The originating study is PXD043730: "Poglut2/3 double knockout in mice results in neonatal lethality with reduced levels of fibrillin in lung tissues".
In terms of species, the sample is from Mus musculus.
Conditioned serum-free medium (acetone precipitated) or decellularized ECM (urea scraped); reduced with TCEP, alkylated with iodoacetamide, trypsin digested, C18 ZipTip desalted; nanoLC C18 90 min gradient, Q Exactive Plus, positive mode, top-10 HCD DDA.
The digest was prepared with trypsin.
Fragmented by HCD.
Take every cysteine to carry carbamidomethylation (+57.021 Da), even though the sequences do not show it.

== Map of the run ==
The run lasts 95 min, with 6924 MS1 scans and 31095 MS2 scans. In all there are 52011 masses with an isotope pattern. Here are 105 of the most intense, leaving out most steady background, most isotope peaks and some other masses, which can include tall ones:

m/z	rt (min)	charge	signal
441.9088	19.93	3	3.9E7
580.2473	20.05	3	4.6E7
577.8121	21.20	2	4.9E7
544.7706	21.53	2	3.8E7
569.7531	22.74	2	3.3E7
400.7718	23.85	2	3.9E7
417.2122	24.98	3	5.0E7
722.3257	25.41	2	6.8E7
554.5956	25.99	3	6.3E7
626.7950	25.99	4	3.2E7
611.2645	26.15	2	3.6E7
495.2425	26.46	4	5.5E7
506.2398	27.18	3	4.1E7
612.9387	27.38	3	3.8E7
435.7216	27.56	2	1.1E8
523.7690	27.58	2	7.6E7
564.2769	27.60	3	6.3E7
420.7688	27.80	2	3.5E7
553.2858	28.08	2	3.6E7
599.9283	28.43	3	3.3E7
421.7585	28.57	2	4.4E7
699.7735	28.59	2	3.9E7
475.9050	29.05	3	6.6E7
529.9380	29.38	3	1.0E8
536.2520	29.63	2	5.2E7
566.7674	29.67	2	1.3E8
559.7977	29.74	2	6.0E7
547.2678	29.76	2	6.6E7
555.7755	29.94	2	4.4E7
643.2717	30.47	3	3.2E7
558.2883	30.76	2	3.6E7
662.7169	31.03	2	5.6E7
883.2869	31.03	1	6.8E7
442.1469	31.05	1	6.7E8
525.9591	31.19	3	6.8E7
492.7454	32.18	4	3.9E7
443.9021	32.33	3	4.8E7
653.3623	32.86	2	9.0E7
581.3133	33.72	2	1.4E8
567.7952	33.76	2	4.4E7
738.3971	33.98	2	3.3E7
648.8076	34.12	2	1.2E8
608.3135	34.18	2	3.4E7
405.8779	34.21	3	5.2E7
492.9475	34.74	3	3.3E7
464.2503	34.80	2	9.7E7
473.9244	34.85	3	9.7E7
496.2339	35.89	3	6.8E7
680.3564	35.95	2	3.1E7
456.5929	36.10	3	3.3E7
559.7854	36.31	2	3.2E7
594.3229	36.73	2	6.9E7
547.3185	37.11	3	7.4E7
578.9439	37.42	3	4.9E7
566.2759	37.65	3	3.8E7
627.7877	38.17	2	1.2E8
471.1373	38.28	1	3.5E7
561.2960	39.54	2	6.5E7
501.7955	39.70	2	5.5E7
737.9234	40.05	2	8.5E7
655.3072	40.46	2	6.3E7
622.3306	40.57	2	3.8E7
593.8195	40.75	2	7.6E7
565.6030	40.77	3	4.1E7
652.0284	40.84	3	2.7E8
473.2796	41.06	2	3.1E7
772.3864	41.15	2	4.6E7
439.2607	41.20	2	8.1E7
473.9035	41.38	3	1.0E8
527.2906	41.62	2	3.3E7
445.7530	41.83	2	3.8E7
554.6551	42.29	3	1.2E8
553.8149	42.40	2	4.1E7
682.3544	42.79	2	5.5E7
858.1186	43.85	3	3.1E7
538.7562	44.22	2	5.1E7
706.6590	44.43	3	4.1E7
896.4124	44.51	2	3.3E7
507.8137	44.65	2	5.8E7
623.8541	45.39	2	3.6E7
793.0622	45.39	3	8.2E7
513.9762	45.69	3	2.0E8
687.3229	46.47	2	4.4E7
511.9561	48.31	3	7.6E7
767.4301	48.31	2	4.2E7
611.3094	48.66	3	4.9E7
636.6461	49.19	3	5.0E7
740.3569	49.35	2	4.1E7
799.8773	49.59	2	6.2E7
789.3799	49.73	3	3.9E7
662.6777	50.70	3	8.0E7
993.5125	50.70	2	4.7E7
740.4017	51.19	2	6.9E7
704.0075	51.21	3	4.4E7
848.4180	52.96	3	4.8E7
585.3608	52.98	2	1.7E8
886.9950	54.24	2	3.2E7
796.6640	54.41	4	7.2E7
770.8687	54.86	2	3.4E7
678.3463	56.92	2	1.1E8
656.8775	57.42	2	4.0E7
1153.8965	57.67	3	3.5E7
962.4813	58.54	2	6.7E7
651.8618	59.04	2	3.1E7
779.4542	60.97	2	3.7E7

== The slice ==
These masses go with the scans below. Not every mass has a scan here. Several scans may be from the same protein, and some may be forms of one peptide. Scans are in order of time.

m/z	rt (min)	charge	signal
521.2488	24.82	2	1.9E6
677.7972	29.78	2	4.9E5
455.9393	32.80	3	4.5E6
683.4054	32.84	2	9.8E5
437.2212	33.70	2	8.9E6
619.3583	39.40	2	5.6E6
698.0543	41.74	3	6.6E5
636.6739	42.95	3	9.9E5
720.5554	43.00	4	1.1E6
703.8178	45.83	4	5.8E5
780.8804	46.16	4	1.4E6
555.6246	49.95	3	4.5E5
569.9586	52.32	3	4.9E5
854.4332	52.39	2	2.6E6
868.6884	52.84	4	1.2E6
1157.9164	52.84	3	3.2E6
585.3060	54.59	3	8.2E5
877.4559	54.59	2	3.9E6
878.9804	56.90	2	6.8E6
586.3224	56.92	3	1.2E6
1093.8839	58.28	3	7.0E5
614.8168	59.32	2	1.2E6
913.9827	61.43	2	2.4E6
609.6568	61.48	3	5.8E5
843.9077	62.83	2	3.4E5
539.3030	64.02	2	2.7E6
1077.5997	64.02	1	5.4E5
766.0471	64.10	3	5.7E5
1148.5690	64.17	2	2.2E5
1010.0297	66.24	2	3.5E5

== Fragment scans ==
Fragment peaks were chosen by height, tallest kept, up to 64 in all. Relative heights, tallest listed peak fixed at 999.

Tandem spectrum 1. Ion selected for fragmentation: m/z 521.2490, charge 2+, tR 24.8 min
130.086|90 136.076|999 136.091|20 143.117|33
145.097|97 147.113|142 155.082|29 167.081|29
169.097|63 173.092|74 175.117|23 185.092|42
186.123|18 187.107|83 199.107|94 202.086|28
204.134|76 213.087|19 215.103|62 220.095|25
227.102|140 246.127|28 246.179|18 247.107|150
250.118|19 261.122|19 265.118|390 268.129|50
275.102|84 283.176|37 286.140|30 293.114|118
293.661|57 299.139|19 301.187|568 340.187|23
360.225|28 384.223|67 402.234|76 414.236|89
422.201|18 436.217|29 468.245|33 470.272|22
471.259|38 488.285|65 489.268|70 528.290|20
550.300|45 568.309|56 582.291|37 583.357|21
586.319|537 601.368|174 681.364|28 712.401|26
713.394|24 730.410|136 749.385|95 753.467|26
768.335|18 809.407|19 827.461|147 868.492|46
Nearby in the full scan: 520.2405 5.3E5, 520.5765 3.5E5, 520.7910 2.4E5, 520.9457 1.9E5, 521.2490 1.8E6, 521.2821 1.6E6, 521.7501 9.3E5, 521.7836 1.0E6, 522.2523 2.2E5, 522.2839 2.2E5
Likeliest peptide: EYYPSTPGK, probability 99%
Fragment annotation:
136.076: imm(Y)
301.187: y(3)
586.319: y(6)
265.118: a(2)
147.113: y(1)
293.114: b(2)
749.385: y(7)
199.107: int. TP
130.086: y(1)-NH3
275.102: b(2)-H2O
187.107: y(2)-NH3
402.234: y(4)
204.134: y(2)
489.268: y(5)
384.223: y(4)-H2O
293.661: y(6)(2+)
568.309: y(6)-H2O
268.129: int. PST-H2O
185.092: int. PS
471.259: y(5)-H2O
283.176: y(3)-H2O
286.140: int. PST
167.081: int. PS-H2O
155.082: int. PG
261.122: int. YP
186.123: y(2)-H2O

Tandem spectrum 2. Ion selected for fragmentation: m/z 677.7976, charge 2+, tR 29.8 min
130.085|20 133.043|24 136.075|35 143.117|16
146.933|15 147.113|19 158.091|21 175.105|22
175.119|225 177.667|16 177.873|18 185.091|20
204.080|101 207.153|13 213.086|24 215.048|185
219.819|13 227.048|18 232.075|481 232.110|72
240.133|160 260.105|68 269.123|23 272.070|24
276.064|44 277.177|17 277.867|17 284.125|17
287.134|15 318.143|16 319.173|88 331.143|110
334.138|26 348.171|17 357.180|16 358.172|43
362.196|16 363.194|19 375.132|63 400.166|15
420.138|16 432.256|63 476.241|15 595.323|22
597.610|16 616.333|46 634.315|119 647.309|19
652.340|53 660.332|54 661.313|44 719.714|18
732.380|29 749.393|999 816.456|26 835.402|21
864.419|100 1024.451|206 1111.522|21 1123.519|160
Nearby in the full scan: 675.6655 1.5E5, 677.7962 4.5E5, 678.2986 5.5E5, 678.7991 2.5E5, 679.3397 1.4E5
Likeliest peptide: ACVCDPGYIGSR, probability 99%
Fragment annotation:
749.393: y(7)
232.075: b(2)
175.119: y(1)
1024.451: y(9)
1123.519: y(10)
331.143: b(3)
204.080: a(2)
864.419: y(8)
319.173: y(3)
232.110: int. CV-CO
260.105: int. CV
432.256: y(4)
375.132: int. VCD
652.340: y(6)
276.064: int. CD
136.075: imm(Y)
213.086: int. DP
133.043: imm(C(cam))
595.323: y(5)
158.091: y(1)-NH3
185.091: int. DP-CO
318.143: int. PGY
420.138: int. CVC

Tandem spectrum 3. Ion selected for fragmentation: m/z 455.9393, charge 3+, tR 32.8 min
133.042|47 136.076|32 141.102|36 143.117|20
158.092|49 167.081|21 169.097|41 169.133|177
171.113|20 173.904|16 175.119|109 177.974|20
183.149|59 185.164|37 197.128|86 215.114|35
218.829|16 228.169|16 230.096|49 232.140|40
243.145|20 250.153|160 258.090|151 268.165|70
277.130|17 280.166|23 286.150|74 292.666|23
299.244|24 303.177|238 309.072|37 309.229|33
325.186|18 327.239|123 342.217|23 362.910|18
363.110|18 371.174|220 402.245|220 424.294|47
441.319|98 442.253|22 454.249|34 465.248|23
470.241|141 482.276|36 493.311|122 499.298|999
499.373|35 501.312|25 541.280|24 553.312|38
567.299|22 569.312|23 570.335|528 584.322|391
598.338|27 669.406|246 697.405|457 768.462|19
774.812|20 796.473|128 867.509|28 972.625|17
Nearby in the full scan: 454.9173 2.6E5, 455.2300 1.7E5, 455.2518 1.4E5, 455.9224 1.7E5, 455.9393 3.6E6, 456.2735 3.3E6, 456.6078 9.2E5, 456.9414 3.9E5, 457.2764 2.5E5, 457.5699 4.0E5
Likeliest peptide: KVVPCLVAPVAGR, probability 99%
Fragment annotation:
499.298: y(5)
570.335: y(6)
697.405: b(6)
584.322: b(5)
669.406: y(7)
303.177: y(3)
371.174: int. PCL
402.245: y(4)
169.133: int. VP-CO
250.153: y(5)(2+)
258.090: int. PC
470.241: int. VPCL
796.473: b(7)
327.239: b(3)
175.119: y(1)
197.128: int. VP
286.150: y(3)-NH3
268.165: int. VAP
230.096: int. PC-CO
158.092: y(1)-NH3
133.042: imm(C(cam))
424.294: b(4)
169.097: int. AP
232.140: y(2)
553.312: y(6)-NH3
141.102: int. AP-CO
482.276: y(5)-NH3
215.114: y(2)-NH3
309.229: b(3)-H2O
867.509: b(8)
299.244: a(3)
541.280: int. PCLVA
292.666: b(5)(2+)
567.299: b(5)-NH3
171.113: int. VA
143.117: int. VA-CO
325.186: int. PVAG
228.169: b(2)

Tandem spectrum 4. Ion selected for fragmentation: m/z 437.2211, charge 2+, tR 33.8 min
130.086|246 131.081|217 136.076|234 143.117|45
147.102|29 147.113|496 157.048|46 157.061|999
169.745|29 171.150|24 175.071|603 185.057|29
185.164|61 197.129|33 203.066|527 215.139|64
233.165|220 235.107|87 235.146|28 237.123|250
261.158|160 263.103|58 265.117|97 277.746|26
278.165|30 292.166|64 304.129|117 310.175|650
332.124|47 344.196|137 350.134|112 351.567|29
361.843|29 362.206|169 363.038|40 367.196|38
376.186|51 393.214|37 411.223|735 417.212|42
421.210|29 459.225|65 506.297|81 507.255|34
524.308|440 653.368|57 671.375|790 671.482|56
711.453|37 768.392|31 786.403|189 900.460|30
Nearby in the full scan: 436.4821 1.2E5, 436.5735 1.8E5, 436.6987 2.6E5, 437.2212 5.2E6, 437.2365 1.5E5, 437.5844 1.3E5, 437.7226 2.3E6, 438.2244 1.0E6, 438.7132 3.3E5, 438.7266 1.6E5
Likeliest peptide: SDITYFK, probability 30% or EGYTIYK, probability 15% or SDITFYK, probability 10%
Fragment annotation, assuming the first:
671.375: y(5)
175.071: a(2)
203.066: b(2)
147.113: y(1)
130.086: y(1)-NH3
136.076: imm(Y)
786.403: y(6)
653.368: y(5)-H2O
768.392: y(6)-H2O
185.057: b(2)-H2O

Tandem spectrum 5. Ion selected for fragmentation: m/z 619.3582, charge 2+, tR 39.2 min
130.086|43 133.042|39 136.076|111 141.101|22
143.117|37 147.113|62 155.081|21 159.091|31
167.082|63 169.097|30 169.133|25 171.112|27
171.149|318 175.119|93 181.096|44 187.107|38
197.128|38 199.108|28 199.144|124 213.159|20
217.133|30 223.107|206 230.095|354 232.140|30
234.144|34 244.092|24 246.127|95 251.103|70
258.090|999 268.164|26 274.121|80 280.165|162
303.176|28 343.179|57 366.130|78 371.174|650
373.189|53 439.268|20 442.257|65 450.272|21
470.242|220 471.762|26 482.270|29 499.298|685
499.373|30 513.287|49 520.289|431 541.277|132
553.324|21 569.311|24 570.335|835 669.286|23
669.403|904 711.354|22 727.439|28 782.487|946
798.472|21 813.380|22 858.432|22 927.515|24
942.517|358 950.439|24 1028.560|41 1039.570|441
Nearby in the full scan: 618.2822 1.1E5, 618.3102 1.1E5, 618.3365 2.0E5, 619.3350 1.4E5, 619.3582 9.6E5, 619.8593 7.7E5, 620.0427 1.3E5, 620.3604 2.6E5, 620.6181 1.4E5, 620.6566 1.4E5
Relative to scan 3, this peptide measures about 128.09 Da lighter. Recurring here: scan 3's y(1), y(2), y(3), y(5), y(6) and y(7). Moved by the same mass: scan 3's b(3) to 199.144 (b(2) here), b(6) to 569.311 (b(5) here).
Likeliest peptide: VVPCLVAPVAGR, probability 99%
Fragment annotation:
258.090: int. PC
782.487: y(8)
669.403: y(7)
570.335: y(6)
499.298: y(5)
371.174: int. PCL
1039.570: y(10)
520.289: y(10)(2+)
942.517: y(9)
230.095: int. PC-CO
171.149: a(2)
470.242: int. VPCL
541.277: int. PCLVA
199.144: b(2)
246.127: int. CL-CO
175.119: y(1)
274.121: int. CL
373.189: int. CLV
133.042: imm(C(cam))
197.128: int. VP
143.117: int. VA-CO
232.140: y(2)
169.097: int. AP
482.270: y(5)-NH3
303.176: y(3)
171.112: int. VA
471.762: y(9)(2+)
268.164: int. VAP
169.133: int. VP-CO
569.311: b(5)
141.101: int. AP-CO
213.159: int. LV

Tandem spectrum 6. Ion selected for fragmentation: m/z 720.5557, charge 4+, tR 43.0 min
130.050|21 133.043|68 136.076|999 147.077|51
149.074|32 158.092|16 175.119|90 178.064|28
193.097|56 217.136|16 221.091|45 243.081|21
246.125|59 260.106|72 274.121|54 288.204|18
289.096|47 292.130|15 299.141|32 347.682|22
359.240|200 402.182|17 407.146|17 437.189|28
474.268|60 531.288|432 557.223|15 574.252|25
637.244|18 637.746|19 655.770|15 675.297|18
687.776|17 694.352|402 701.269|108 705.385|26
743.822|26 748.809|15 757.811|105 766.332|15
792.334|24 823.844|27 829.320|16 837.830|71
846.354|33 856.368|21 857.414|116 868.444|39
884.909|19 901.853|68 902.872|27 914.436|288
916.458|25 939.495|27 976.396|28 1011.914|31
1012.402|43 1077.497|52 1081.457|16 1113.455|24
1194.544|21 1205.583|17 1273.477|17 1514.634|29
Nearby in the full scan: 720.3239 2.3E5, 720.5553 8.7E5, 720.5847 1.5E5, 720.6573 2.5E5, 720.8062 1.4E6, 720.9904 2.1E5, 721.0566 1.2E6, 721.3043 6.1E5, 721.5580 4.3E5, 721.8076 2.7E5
Likeliest peptide: CLYHTEGDHCQLCQYGYYGDALR, probability 99%
Fragment annotation:
136.076: imm(Y)
531.288: y(5)
694.352: y(6)
914.436: y(8)
359.240: y(3)
857.414: y(7)
701.269: b(11)(2+)
757.811: b(12)(2+)
175.119: y(1)
837.830: b(13)(2+)
901.853: b(14)(2+)
133.043: a(1)
474.268: y(4)
246.125: a(2)
193.097: int. YG-CO
274.121: b(2)
1077.497: y(9)
289.096: int. CQ
221.091: int. YG
1011.914: b(16)(2+)
1514.634: b(12)
976.396: b(8)
437.189: b(3)
574.252: b(4)
1113.455: b(9)
347.682: y(6)(2+)
637.746: b(10)(2+) 13C
637.244: b(10)(2+)
675.297: b(5)
288.204: y(2)
402.182: int. CQL
1273.477: b(10)
829.320: b(13)-NH3(2+)
158.092: y(1)-NH3
748.809: b(12)-H2O(2+)
557.223: b(9)(2+)
292.130: int. QY

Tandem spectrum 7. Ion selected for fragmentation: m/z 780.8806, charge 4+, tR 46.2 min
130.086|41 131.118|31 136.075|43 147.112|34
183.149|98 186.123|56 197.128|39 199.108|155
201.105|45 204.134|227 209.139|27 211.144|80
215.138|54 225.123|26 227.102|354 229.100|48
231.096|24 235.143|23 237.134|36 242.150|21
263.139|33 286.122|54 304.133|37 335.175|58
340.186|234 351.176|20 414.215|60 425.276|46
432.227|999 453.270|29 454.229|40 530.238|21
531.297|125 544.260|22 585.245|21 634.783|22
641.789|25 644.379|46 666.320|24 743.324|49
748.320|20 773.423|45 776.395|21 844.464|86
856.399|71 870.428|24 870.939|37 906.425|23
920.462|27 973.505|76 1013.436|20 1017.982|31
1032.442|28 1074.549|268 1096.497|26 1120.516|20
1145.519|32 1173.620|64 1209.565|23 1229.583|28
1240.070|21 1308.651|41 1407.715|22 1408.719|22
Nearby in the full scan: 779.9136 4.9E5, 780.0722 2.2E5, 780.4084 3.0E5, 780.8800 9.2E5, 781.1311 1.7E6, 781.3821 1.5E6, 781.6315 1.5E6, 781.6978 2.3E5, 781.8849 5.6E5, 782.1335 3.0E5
Likeliest peptide: IPEINSSDMSAHVTSPSGHVTEAEIVPMGK, probability 99%
Fragment annotation:
432.227: y(4)
227.102: int. PE
1074.549: y(10)
340.186: b(3)
204.134: y(2)
199.108: int. PE-CO
531.297: y(5)
183.149: a(2)
844.464: y(8)
211.144: b(2)
973.505: y(9)
856.399: b(8)
1173.620: y(11)
414.215: y(4)-H2O
335.175: y(3)
186.123: y(2)-H2O
286.122: int. PMG
229.100: int. PM
644.379: y(6)
425.276: a(4)
773.423: y(7)
201.105: int. PM-CO
130.086: y(1)-NH3
454.229: int. PEIN
197.128: int. VP
237.134: int. HV
147.112: y(1)
1145.519: b(11)
453.270: b(4)
209.139: int. HV-CO
641.789: b(12)(2+)
231.096: int. TE
870.428: y(17)(2+)
776.395: y(15)(2+)

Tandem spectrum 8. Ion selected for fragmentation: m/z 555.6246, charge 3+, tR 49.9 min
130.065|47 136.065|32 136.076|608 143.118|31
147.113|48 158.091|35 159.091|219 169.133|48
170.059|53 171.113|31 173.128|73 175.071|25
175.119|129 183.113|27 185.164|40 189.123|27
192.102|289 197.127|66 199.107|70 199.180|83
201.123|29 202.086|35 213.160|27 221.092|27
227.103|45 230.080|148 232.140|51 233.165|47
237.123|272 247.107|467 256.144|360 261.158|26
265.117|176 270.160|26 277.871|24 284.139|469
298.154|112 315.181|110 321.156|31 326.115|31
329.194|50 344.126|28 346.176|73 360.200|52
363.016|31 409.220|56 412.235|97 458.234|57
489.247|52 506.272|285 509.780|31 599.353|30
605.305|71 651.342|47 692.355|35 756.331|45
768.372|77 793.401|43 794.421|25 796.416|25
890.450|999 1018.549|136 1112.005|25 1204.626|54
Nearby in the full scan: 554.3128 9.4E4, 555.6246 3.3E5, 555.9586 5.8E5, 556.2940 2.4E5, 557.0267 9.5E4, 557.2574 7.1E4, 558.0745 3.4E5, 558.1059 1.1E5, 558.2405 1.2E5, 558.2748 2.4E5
Likeliest peptide: YTVPWKPTWPAYR, probability 99%
Fragment annotation:
890.450: y(7)
136.076: imm(Y)
284.139: int. PW
247.107: b(2)-H2O
256.144: int. PW-CO
506.272: y(4)
237.123: a(2)
159.091: imm(W)
265.117: b(2)
1018.549: y(8)
175.119: y(1)
315.181: int. WK
412.235: int. PWK
346.176: b(3)-H2O
173.128: int. TV-CO
199.107: int. PT
197.127: int. VP
409.220: y(3)
1204.626: y(9)
489.247: y(4)-NH3
169.133: int. VP-CO
651.342: y(10)(2+)
793.401: y(6)
692.355: y(5)
158.091: y(1)-NH3
509.780: y(8)(2+)
171.113: int. PT-CO
321.156: y(2)-NH3
201.123: int. TV
183.113: int. TV-H2O
796.416: int. PWKPTW

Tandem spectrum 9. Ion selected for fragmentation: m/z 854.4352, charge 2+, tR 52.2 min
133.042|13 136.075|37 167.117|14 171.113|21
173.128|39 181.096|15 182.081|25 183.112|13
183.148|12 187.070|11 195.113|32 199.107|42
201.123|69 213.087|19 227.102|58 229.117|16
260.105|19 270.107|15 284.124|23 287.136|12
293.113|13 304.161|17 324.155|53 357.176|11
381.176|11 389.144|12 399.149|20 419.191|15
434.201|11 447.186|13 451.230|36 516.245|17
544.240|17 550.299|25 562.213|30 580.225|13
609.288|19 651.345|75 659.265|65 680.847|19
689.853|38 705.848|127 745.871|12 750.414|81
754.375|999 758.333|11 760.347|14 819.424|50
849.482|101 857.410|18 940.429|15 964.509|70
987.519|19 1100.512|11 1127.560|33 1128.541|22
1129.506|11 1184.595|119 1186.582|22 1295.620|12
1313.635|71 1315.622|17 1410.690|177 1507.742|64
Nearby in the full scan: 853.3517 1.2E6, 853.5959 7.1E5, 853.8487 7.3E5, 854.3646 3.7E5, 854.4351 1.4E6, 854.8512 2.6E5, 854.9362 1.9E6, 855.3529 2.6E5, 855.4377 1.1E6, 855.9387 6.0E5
Likeliest peptide: VTPPEGYDVVTVFRE, probability 99%
Fragment annotation:
754.375: y(13)(2+)
1410.690: y(12)
705.848: y(12)(2+)
1184.595: y(10)
849.482: y(7)
750.414: y(6)
651.345: y(5)
1313.635: y(11)
964.509: y(8)
201.123: b(2)
659.265: int. PPEGYD
1507.742: y(13)
227.102: int. PE
324.155: int. PPE
199.107: int. TP
173.128: a(2)
136.075: imm(Y)
451.230: y(3)
195.113: int. PP
562.213: int. PEGYD
550.299: y(4)
284.124: int. PEG
171.113: int. TP-CO
304.161: y(2)
544.240: int. PPEGY
181.096: int. TP-H2O
167.117: int. PP-CO
183.112: b(2)-H2O
447.186: int. PEGY
287.136: y(2)-NH3
1295.620: y(11)-H2O
187.070: int. EG
434.201: y(3)-NH3
381.176: int. PPEG

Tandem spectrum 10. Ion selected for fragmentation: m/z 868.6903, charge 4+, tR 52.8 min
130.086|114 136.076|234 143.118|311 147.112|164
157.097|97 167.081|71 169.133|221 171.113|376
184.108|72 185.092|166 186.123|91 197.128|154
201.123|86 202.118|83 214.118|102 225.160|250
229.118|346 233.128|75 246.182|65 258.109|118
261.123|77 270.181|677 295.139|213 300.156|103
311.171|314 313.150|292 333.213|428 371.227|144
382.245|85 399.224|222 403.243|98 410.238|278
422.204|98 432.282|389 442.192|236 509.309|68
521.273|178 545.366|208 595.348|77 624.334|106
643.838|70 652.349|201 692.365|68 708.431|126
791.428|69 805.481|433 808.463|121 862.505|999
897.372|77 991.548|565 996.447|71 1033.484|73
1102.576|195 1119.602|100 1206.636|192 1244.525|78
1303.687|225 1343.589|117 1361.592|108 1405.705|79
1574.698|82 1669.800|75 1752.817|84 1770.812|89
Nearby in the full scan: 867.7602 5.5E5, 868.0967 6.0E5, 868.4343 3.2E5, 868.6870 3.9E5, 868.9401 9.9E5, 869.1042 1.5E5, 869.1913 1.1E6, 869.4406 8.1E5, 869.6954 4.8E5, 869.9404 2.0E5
Likeliest peptide: GLVEPVNVVDNGDGTHTVTYTPSQEGPYIVSVK, probability 99%
Fragment annotation:
862.505: y(8)
270.181: b(3)
991.548: y(9)
805.481: y(7)
333.213: y(3)
432.282: y(4)
171.113: b(2)
229.118: int. VE
311.171: int. PVN
143.118: a(2)
313.150: int. PSQ
410.238: int. PVNV
442.192: int. PSQE
136.076: imm(Y)
1303.687: y(12)
399.224: b(4)
169.133: int. PV-CO
295.139: int. PSQ-H2O
545.366: y(5)
652.349: y(12)(2+)
1102.576: y(10)-NH3
1206.636: y(11)
185.092: int. PS
147.112: y(1)
197.128: int. PV
371.227: a(4)
708.431: y(6)
808.463: b(8)
258.109: int. QE
130.086: y(1)-NH3
624.334: int. PVNVVD
214.118: int. VN
1119.602: y(10)
403.243: y(7)(2+)
157.097: int. PS-CO
186.123: int. VN-CO
201.123: int. TV
261.123: int. PY
595.348: b(6)
233.128: int. PY-CO
167.081: int. PS-H2O
643.838: y(12)-NH3(2+)
791.428: b(8)-NH3
509.309: int. PVNVV
692.365: b(7)-NH3
246.182: y(2)

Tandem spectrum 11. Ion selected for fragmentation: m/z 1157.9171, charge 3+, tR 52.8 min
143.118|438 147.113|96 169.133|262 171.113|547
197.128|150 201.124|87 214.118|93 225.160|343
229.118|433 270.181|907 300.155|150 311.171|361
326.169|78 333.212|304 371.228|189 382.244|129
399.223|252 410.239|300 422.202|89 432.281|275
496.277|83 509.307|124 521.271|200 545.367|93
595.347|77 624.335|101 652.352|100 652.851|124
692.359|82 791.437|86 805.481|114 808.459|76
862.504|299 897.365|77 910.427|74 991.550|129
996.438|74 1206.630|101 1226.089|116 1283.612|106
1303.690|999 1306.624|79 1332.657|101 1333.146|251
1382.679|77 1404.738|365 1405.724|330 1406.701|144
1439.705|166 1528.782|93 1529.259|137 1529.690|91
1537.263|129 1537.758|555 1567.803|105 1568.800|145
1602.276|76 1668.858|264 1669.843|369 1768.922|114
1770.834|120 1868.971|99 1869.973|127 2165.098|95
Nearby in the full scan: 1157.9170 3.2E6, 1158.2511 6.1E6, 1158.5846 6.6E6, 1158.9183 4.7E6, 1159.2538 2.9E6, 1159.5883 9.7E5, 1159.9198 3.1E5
Same neutral mass as scan 10, at another charge and at about the same time. The peaks in common include that scan's y(4), y(5), y(7), y(8), y(9), y(11), y(12) and y(12)(2+).
Likeliest peptide: GLVEPVNVVDNGDGTHTVTYTPSQEGPYIVSVK, probability 99%
Fragment annotation:
1303.690: y(12)
270.181: b(3)
171.113: b(2)
143.118: a(2)
229.118: int. VE
1404.738: y(13)
311.171: int. PVN
333.212: y(3)
410.239: int. PVNV
862.504: y(8)
432.281: y(4)
1668.858: y(15)
169.133: int. PV-CO
399.223: b(4)
371.228: a(4)
197.128: int. PV
1568.800: y(14) 13C
1537.263: y(29)(2+)
991.550: y(9)
1869.973: y(17) 13C
509.307: int. PVNVV
652.851: y(12)(2+) 13C
805.481: y(7)
1567.803: y(14)
1206.630: y(11)
624.335: int. PVNVVD
1332.657: y(25)(2+)
652.352: y(12)(2+)
1868.971: y(17)
147.113: y(1)
214.118: int. VN
545.367: y(5)
201.124: int. TV
791.437: b(8)-NH3
496.277: b(5)
692.359: b(7)-NH3
326.169: int. VEP
595.347: b(6)
1382.679: b(27)(2+)
808.459: b(8)

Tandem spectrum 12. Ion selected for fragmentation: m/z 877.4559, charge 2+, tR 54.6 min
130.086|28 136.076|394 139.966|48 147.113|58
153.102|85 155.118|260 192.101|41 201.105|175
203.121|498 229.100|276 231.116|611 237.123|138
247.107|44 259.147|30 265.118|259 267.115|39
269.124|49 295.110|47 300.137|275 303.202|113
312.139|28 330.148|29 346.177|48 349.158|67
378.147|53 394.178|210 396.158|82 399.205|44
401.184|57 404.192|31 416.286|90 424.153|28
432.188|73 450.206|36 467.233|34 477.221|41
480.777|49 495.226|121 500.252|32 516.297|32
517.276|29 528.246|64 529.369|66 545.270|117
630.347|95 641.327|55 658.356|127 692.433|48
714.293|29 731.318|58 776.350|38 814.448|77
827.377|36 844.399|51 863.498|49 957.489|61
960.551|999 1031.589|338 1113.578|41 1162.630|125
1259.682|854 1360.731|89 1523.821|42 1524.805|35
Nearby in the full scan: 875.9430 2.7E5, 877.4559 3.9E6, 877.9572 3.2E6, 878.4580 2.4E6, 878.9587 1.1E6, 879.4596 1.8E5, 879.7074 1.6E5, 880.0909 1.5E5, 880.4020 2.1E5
Likeliest peptide: VMYTPMAPGNYLIGVK, probability 99%
Fragment annotation:
960.551: y(9)
1259.682: y(12)
231.116: b(2)
203.121: a(2)
136.076: imm(Y)
1031.589: y(10)
229.100: int. PM
300.137: int. PMA
265.118: int. YT
394.178: b(3)
201.105: int. PM-CO
237.123: int. YT-CO
658.356: int. PGNYLI
1162.630: y(11)
495.226: b(4)
545.270: int. PGNYL
303.202: y(3)
630.347: y(12)(2+)
416.286: y(4)
1360.731: y(13)
396.158: int. MYT
432.188: int. PGNY
529.369: y(5)
147.113: y(1)
401.184: int. TPMA
378.147: int. MYT-H2O
863.498: y(8)
480.777: y(9)(2+)
269.124: int. PGN
692.433: y(6)
295.110: int. MY
247.107: int. YT-H2O
477.221: b(4)-H2O
267.115: int. MY-CO
776.350: b(7)-H2O
467.233: a(4)
516.297: y(10)(2+)
330.148: int. TPM
312.139: int. TPM-H2O
130.086: y(1)-NH3

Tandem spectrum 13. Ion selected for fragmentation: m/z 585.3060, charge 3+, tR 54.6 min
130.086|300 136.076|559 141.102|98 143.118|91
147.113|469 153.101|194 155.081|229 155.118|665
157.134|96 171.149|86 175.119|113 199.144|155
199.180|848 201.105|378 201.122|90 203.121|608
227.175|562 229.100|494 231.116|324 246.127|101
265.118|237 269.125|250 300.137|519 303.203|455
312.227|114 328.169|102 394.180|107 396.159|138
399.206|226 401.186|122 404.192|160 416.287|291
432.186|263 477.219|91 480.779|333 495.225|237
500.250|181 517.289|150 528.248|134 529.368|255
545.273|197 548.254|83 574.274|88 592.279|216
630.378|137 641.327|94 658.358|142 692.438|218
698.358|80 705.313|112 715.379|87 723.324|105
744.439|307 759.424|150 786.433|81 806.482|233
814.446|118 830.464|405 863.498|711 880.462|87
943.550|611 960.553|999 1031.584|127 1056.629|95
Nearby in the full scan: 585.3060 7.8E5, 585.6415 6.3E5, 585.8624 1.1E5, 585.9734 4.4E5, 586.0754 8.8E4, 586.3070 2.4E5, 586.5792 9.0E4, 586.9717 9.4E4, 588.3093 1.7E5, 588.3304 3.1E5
Same neutral mass as scan 12, in a different charge state and at about the same time. Recurring here: scan 12's y(3), y(4), y(5), y(6), y(8), y(9), y(9)(2+) and y(10).
Likeliest peptide: VMYTPMAPGNYLIGVK, probability 99%
Fragment annotation:
960.553: y(9)
863.498: y(8)
203.121: a(2)
136.076: imm(Y)
300.137: int. PMA
229.100: int. PM
147.113: y(1)
303.203: y(3)
201.105: int. PM-CO
480.779: y(9)(2+)
231.116: b(2)
130.086: y(1)-NH3
416.287: y(4)
432.186: int. PGNY
529.368: y(5)
269.125: int. PGN
265.118: int. YT
495.225: b(4)
806.482: y(7)
155.081: int. PG
692.438: y(6)
592.279: b(5)
545.273: int. PGNYL
658.358: int. PGNYLI
396.159: int. MYT
1031.584: y(10)
401.186: int. TPMA
705.313: b(6)-H2O
394.180: b(3)
723.324: b(6)
477.219: b(4)-H2O
574.274: b(5)-H2O
Likely interfering peptide: ILLAELEQLK (2+, m/z 585.36): b(2) 227.175, y(5) 630.378, y(6) 759.424, y(7) 830.464, y(8) 943.550, y(9) 1056.629

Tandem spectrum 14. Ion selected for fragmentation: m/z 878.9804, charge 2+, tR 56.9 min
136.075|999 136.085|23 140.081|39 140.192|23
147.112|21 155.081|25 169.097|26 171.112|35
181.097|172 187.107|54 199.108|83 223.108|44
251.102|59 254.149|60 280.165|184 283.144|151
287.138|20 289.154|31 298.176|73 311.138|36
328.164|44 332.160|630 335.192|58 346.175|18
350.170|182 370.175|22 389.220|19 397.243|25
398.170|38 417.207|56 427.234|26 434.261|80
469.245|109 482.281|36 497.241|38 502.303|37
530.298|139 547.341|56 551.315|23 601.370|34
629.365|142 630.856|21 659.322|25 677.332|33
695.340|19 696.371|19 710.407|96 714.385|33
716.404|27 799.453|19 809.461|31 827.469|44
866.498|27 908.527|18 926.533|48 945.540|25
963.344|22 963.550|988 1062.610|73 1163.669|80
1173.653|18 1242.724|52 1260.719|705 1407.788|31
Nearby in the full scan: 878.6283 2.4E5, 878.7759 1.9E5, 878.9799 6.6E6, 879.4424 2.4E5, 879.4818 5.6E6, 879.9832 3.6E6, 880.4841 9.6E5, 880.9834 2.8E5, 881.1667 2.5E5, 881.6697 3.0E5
Likeliest peptide: VSYFPTVPGVYIVSTK, probability 99%
Fragment annotation:
136.075: imm(Y)
963.550: y(9)
1260.719: y(12)
332.160: b(3)-H2O
280.165: int. PTV-H2O
350.170: b(3)
181.097: int. PT-H2O
283.144: int. YF-CO
629.365: int. PGVYIV
530.298: int. PGVYI
469.245: a(4)
710.407: y(6)
199.108: int. PT
434.261: y(4)
1163.669: y(11)
1062.610: y(10)
298.176: int. PTV
254.149: int. VPG
251.102: int. SY
335.192: y(3)
547.341: y(5)
187.107: b(2)
328.164: int. FPT-H2O
223.108: int. SY-CO
497.241: b(4)
398.170: int. SYF
311.138: int. YF
482.281: y(9)(2+)
171.112: int. PT-CO
677.332: b(6)-H2O
1407.788: y(13)
866.498: y(8)
169.097: b(2)-H2O
945.540: y(9)-H2O
155.081: int. PG
551.315: int. PTVPGV
630.856: y(12)(2+)
147.112: y(1)
695.340: b(6)
346.175: int. FPT

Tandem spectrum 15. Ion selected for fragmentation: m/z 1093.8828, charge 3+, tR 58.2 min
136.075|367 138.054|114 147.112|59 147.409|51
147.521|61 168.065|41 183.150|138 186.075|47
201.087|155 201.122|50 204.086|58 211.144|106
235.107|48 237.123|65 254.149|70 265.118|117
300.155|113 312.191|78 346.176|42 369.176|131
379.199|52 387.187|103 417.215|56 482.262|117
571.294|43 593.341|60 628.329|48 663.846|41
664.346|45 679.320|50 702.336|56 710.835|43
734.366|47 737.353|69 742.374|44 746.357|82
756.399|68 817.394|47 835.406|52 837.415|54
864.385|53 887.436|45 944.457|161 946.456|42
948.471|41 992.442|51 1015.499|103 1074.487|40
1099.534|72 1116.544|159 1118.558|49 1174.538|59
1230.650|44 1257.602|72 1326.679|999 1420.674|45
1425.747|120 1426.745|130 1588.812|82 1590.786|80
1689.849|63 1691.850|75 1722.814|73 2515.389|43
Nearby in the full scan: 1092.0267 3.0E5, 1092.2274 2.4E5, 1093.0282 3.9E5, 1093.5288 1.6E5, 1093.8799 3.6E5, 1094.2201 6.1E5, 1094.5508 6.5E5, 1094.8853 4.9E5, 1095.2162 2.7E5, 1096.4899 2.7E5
Likeliest peptide: AEVSIQNNKDGTYAVTYVPLTAGMYTLTMK, probability 99%
Fragment annotation:
1326.679: y(12)
136.075: imm(Y)
944.457: y(8)
1116.544: y(10)
201.087: b(2)
183.150: int. PL-CO
369.176: b(4)-H2O
1426.745: y(13) 13C
1425.747: y(13)
482.262: b(5)-H2O
265.118: int. TY
300.155: b(3)
211.144: int. PL
387.187: b(4)
1015.499: y(9)
746.357: b(14)(2+)
1588.812: y(14)
1590.786: b(15)
312.191: int. PLT
1691.850: b(16)
1257.602: b(12)
1099.534: b(10)
737.353: b(14)-H2O(2+)
756.399: y(6)
237.123: int. TY-CO
1689.849: y(15)
593.341: y(5)
147.112: y(1)
702.336: b(13)-NH3(2+)
837.415: b(16)-H2O(2+)
379.199: y(3)
201.122: int. SI
628.329: b(6)
235.107: int. YA
1420.674: b(13)
664.346: y(12)(2+) 13C
887.436: y(7)
742.374: b(7)
710.835: b(13)(2+)
571.294: int. PLTAGM
663.846: y(12)(2+)

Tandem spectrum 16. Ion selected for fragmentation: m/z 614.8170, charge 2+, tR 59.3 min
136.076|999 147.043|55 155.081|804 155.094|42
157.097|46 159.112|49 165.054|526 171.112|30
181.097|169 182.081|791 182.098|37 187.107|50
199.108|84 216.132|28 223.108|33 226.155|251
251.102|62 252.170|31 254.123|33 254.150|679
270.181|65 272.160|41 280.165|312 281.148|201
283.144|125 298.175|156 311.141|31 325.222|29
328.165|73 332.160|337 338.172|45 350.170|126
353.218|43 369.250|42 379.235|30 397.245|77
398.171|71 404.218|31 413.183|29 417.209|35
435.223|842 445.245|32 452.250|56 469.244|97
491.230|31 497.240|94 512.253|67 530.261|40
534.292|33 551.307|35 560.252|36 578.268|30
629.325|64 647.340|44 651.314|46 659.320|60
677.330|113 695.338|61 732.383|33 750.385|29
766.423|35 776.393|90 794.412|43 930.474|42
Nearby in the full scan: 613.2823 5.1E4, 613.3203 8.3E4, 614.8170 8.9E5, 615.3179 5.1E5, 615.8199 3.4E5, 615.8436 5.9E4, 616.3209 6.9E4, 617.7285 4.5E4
Relative to scan 14, the neutral mass is about 528.33 Da lighter. Shared peaks include scan 14's b(2), b(3), b(4) and b(6). Shifted by that mass: scan 14's y(6) to 182.081 (y(1) here), y(8) to 338.172 (y(3) here), y(9) to 435.223 (y(4) here), y(10) to 534.292 (y(5) here).
Likeliest peptide: VSYFPTVPGVY, probability 99%
Fragment annotation:
136.076: imm(Y)
435.223: y(4)
155.081: int. PG
182.081: y(1)
254.150: int. VPG
332.160: b(3)-H2O
280.165: int. PTV-H2O
281.148: y(2)
181.097: int. PT-H2O
298.175: int. PTV
350.170: b(3)
283.144: int. YF-CO
677.330: b(6)-H2O
469.244: a(4)
497.240: b(4)
776.393: b(7)-H2O
199.108: int. PT
398.171: int. SYF
251.102: int. SY
695.338: b(6)
452.250: int. PTVPG
187.107: b(2)
159.112: a(2)
157.097: int. GV
338.172: y(3)
794.412: b(7)
353.218: int. VPGV
930.474: b(9)-H2O
534.292: y(5)
223.108: int. SY-CO
445.245: int. FPTV
311.141: int. YF
171.112: int. PT-CO

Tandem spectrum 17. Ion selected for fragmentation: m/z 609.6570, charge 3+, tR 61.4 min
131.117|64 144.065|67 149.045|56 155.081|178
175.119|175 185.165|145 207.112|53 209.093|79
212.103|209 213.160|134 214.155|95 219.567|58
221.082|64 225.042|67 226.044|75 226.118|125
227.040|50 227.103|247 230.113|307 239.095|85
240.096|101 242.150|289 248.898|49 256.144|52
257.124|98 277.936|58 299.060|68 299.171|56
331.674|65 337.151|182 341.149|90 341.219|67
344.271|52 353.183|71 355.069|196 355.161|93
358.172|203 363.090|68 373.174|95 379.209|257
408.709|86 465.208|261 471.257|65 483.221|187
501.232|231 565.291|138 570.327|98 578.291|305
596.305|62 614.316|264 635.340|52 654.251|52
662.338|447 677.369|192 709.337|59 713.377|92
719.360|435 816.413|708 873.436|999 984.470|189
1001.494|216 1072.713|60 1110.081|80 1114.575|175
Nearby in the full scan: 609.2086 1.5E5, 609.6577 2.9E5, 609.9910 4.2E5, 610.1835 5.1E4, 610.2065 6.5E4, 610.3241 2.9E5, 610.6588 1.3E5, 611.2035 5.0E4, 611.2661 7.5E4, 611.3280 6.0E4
Likeliest peptide: (ac)-TTQQIVLQGPGPWGFR, probability 99%
Fragment annotation:
873.436: y(8)
816.413: y(7)
662.338: y(5)
719.360: y(6)
230.113: int. TQ
242.150: int. QI
614.316: b(5)
379.209: y(3)
227.103: b(2)-H2O
501.232: b(4)
1001.494: y(9)
212.103: int. GPG
358.172: int. TQQ
984.470: y(9)-NH3
483.221: b(4)-H2O
155.081: int. GP
175.119: y(1)
1114.575: y(10)
185.165: int. IV-CO
565.291: y(4)
213.160: int. IV
257.124: int. QQ
373.174: b(3)
214.155: int. QI-CO
355.161: b(3)-H2O
713.377: b(6)
408.709: y(7)(2+)
144.065: b(1)
341.219: int. QIV
331.674: y(5)(2+)
471.257: int. TQQI
596.305: b(5)-H2O
299.171: int. LQG

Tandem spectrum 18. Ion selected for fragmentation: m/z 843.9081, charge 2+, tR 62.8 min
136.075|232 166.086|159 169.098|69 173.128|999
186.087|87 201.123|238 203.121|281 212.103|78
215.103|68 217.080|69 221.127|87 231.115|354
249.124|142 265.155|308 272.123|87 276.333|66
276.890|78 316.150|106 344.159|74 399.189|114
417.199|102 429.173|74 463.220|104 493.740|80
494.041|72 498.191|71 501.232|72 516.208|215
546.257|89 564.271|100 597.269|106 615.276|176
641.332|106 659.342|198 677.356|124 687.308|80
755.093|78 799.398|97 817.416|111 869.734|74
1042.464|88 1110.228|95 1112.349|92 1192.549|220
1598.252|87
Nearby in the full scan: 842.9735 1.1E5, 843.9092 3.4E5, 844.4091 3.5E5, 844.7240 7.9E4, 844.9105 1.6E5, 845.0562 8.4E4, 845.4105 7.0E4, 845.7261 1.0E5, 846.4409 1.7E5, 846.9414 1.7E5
Likeliest peptide: FTVDTISAGQGDVMVF, probability 90%
Fragment annotation:
231.115: b(2)-H2O
265.155: y(2)
1192.549: b(12)
659.342: b(6)-H2O
166.086: y(1)
249.124: b(2)
677.356: b(6)
817.416: b(8)-H2O
316.150: int. TVD
463.220: b(4)
417.199: int. TVDT
564.271: b(5)
546.257: b(5)-H2O
272.123: int. GDV
221.127: a(2)
344.159: int. SAGQ

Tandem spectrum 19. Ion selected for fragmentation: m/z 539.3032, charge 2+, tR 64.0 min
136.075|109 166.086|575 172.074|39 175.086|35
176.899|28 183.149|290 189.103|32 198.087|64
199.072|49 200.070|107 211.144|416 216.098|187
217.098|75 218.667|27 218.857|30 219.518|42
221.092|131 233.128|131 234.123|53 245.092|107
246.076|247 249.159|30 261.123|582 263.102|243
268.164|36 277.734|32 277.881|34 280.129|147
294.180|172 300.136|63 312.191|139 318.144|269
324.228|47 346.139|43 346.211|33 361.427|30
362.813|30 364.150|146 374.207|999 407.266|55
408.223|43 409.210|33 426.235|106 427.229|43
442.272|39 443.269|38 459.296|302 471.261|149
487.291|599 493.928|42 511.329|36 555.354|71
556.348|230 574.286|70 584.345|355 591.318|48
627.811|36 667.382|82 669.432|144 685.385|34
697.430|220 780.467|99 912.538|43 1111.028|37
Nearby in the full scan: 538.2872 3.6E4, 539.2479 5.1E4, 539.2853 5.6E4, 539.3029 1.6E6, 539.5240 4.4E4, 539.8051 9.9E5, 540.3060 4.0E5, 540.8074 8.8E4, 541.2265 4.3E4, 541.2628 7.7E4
Likeliest peptide: IPYLPITNF, probability 99%
Fragment annotation:
374.207: b(3)
487.291: b(4)
261.123: int. PY
166.086: y(1)
211.144: b(2)
584.345: b(5)
459.296: a(4)
183.149: a(2)
263.102: y(2)-NH3
556.348: a(5)
697.430: b(6)
216.098: int. TN
294.180: int. PIT-H2O
471.261: int. PYLP
280.129: y(2)
364.150: y(3)-NH3
669.432: a(6)
312.191: int. PIT
233.128: int. PY-CO
136.075: imm(Y)
426.235: int. PITN
780.467: b(7)-H2O
574.286: y(5)-NH3
198.087: int. TN-H2O
591.318: y(5)
324.228: int. LPI
346.211: a(3)

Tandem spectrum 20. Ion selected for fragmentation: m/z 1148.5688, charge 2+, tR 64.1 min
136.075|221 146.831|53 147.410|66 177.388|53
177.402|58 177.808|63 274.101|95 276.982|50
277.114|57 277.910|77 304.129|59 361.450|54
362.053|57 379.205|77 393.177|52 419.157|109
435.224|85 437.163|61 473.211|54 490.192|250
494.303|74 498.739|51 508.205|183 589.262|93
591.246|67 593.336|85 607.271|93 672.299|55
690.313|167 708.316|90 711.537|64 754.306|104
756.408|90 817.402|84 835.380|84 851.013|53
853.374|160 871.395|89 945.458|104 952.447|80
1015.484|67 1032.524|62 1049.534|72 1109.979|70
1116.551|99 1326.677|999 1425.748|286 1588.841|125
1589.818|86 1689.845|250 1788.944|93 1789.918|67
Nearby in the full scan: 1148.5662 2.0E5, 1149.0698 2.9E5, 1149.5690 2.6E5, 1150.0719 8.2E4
Compared with scan 15, this peptide measures about 983.50 Da lighter. The peaks in common include scan 15's y(5), y(6), y(9), y(10), y(12), y(13), y(14) and y(15). Shifted by that mass: scan 15's b(12) to 274.101 (b(3) here), b(13) to 437.163 (b(4) here), b(15) to 607.271 (b(6) here).
Likeliest peptide: DGTYAVTYVPLTAGMYTLTMK, probability 99%
Fragment annotation:
1326.677: y(12)
1425.748: y(13)
1689.845: y(15)
490.192: b(5)-H2O
136.075: imm(Y)
508.205: b(5)
690.313: b(7)-H2O
853.374: b(8)-H2O
1588.841: y(14)
419.157: b(4)-H2O
1116.551: y(10)
274.101: b(3)
589.262: b(6)-H2O
1788.944: y(16)
607.271: b(6)
708.316: b(7)
756.408: y(6)
871.395: b(8)
593.336: y(5)
435.224: int. TYAV
952.447: b(9)-H2O
379.205: y(3)
1015.484: y(9)
437.163: b(4)
393.177: int. GTYA

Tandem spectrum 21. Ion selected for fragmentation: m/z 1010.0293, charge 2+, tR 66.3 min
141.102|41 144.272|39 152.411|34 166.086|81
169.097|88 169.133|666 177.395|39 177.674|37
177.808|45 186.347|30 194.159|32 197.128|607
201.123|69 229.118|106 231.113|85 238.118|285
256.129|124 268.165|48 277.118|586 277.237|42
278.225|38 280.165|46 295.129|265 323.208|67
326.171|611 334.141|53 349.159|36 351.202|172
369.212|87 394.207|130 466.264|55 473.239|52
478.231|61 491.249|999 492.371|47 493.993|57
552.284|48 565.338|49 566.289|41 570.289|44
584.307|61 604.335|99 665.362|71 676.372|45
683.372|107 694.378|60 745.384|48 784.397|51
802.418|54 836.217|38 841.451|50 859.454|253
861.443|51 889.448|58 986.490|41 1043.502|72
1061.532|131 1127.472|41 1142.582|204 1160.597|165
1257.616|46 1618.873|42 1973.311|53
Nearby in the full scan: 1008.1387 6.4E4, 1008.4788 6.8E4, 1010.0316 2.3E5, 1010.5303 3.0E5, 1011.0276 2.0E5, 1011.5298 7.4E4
Likeliest peptide: VTASGPGLSAYGVPASLPVEF, probability 99%
Fragment annotation:
491.249: y(4)
169.133: int. VP-CO
326.171: int. PVE
197.128: int. VP
277.118: y(2)-H2O
238.118: int. PAS-H2O
295.129: y(2)
859.454: y(8)
1142.582: b(13)-H2O
1160.597: b(13)
1061.532: b(12)
256.129: int. PAS
683.372: b(8)
229.118: int. VE
604.335: y(5)
169.097: int. PA
369.212: int. PASL
166.086: y(1)
665.362: b(8)-H2O
201.123: b(2)
466.264: int. PASLP
473.239: y(4)-H2O
565.338: int. PASLPV
552.284: b(7)-H2O
268.165: int. PGL
570.289: b(7)
141.102: int. PA-CO
986.490: b(11)-H2O

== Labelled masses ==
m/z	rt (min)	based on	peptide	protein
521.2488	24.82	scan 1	EYYPSTPGK	Flnb
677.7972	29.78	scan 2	ACVCDPGYIGSR	Lamb1
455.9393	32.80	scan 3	KVVPCLVAPVAGR	Flnb
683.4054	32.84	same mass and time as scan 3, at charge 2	KVVPCLVAPVAGR	Flnb
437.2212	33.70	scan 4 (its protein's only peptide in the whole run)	SDITYFK (only a guess)	Grhl2, if the peptide is right (rests on one peptide)
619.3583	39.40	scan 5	VVPCLVAPVAGR	Flnb
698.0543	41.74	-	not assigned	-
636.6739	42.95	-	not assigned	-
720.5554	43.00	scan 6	CLYHTEGDHCQLCQYGYYGDALR	Lamb1
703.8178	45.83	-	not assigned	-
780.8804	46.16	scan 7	IPEINSSDMSAHVTSPSGHVTEAEIVPMGK	Flnb
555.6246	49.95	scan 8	YTVPWKPTWPAYR	Prss23
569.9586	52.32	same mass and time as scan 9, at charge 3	VTPPEGYDVVTVFRE	Pdlim1
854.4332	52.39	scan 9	VTPPEGYDVVTVFRE	Pdlim1
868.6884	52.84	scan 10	GLVEPVNVVDNGDGTHTVTYTPSQEGPYIVSVK	Flnb
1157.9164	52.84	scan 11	GLVEPVNVVDNGDGTHTVTYTPSQEGPYIVSVK	Flnb
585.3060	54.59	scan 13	VMYTPMAPGNYLIGVK	Flnb
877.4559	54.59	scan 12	VMYTPMAPGNYLIGVK	Flnb
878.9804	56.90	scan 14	VSYFPTVPGVYIVSTK	Flnb
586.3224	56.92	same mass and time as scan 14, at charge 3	VSYFPTVPGVYIVSTK	Flnb
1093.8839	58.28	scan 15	AEVSIQNNKDGTYAVTYVPLTAGMYTLTMK	Flnb
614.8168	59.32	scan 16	VSYFPTVPGVY	Flnb
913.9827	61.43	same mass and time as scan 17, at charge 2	(ac)-TTQQIVLQGPGPWGFR	Pdlim1
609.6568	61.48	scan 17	(ac)-TTQQIVLQGPGPWGFR	Pdlim1
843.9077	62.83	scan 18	FTVDTISAGQGDVMVF	Flnb
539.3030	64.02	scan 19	IPYLPITNF	Flnb
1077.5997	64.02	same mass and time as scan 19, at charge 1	IPYLPITNF	Flnb
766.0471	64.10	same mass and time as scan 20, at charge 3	DGTYAVTYVPLTAGMYTLTMK	Flnb
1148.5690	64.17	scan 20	DGTYAVTYVPLTAGMYTLTMK	Flnb
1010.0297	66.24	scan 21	VTASGPGLSAYGVPASLPVEF	Flnb

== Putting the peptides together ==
- Scans 1, 3, 5, 7, 10, 11, 12, 13, 14, 15, 16, 18, 19, 20 and 21: 13 peptides of Filamin-B (Flnb, Q80X90). These scans cover residues 153-161, 277-292, 514-522, 987-999, 1178-1207, 1464-1496, 1520-1540, 2059-2074, 2121-2150 and 2440-2455 of its 2602 residues.
- Scans 2 and 6: 2 peptides of Laminin subunit beta-1 (Lamb1, P02469). These scans cover residues 943-954 and 1000-1022 of its 1786 residues.
- Scans 9 and 17: 2 peptides of PDZ and LIM domain protein 1 (Pdlim1, O70400). These scans cover residues 2-17 and 313-327 of its 327 residues.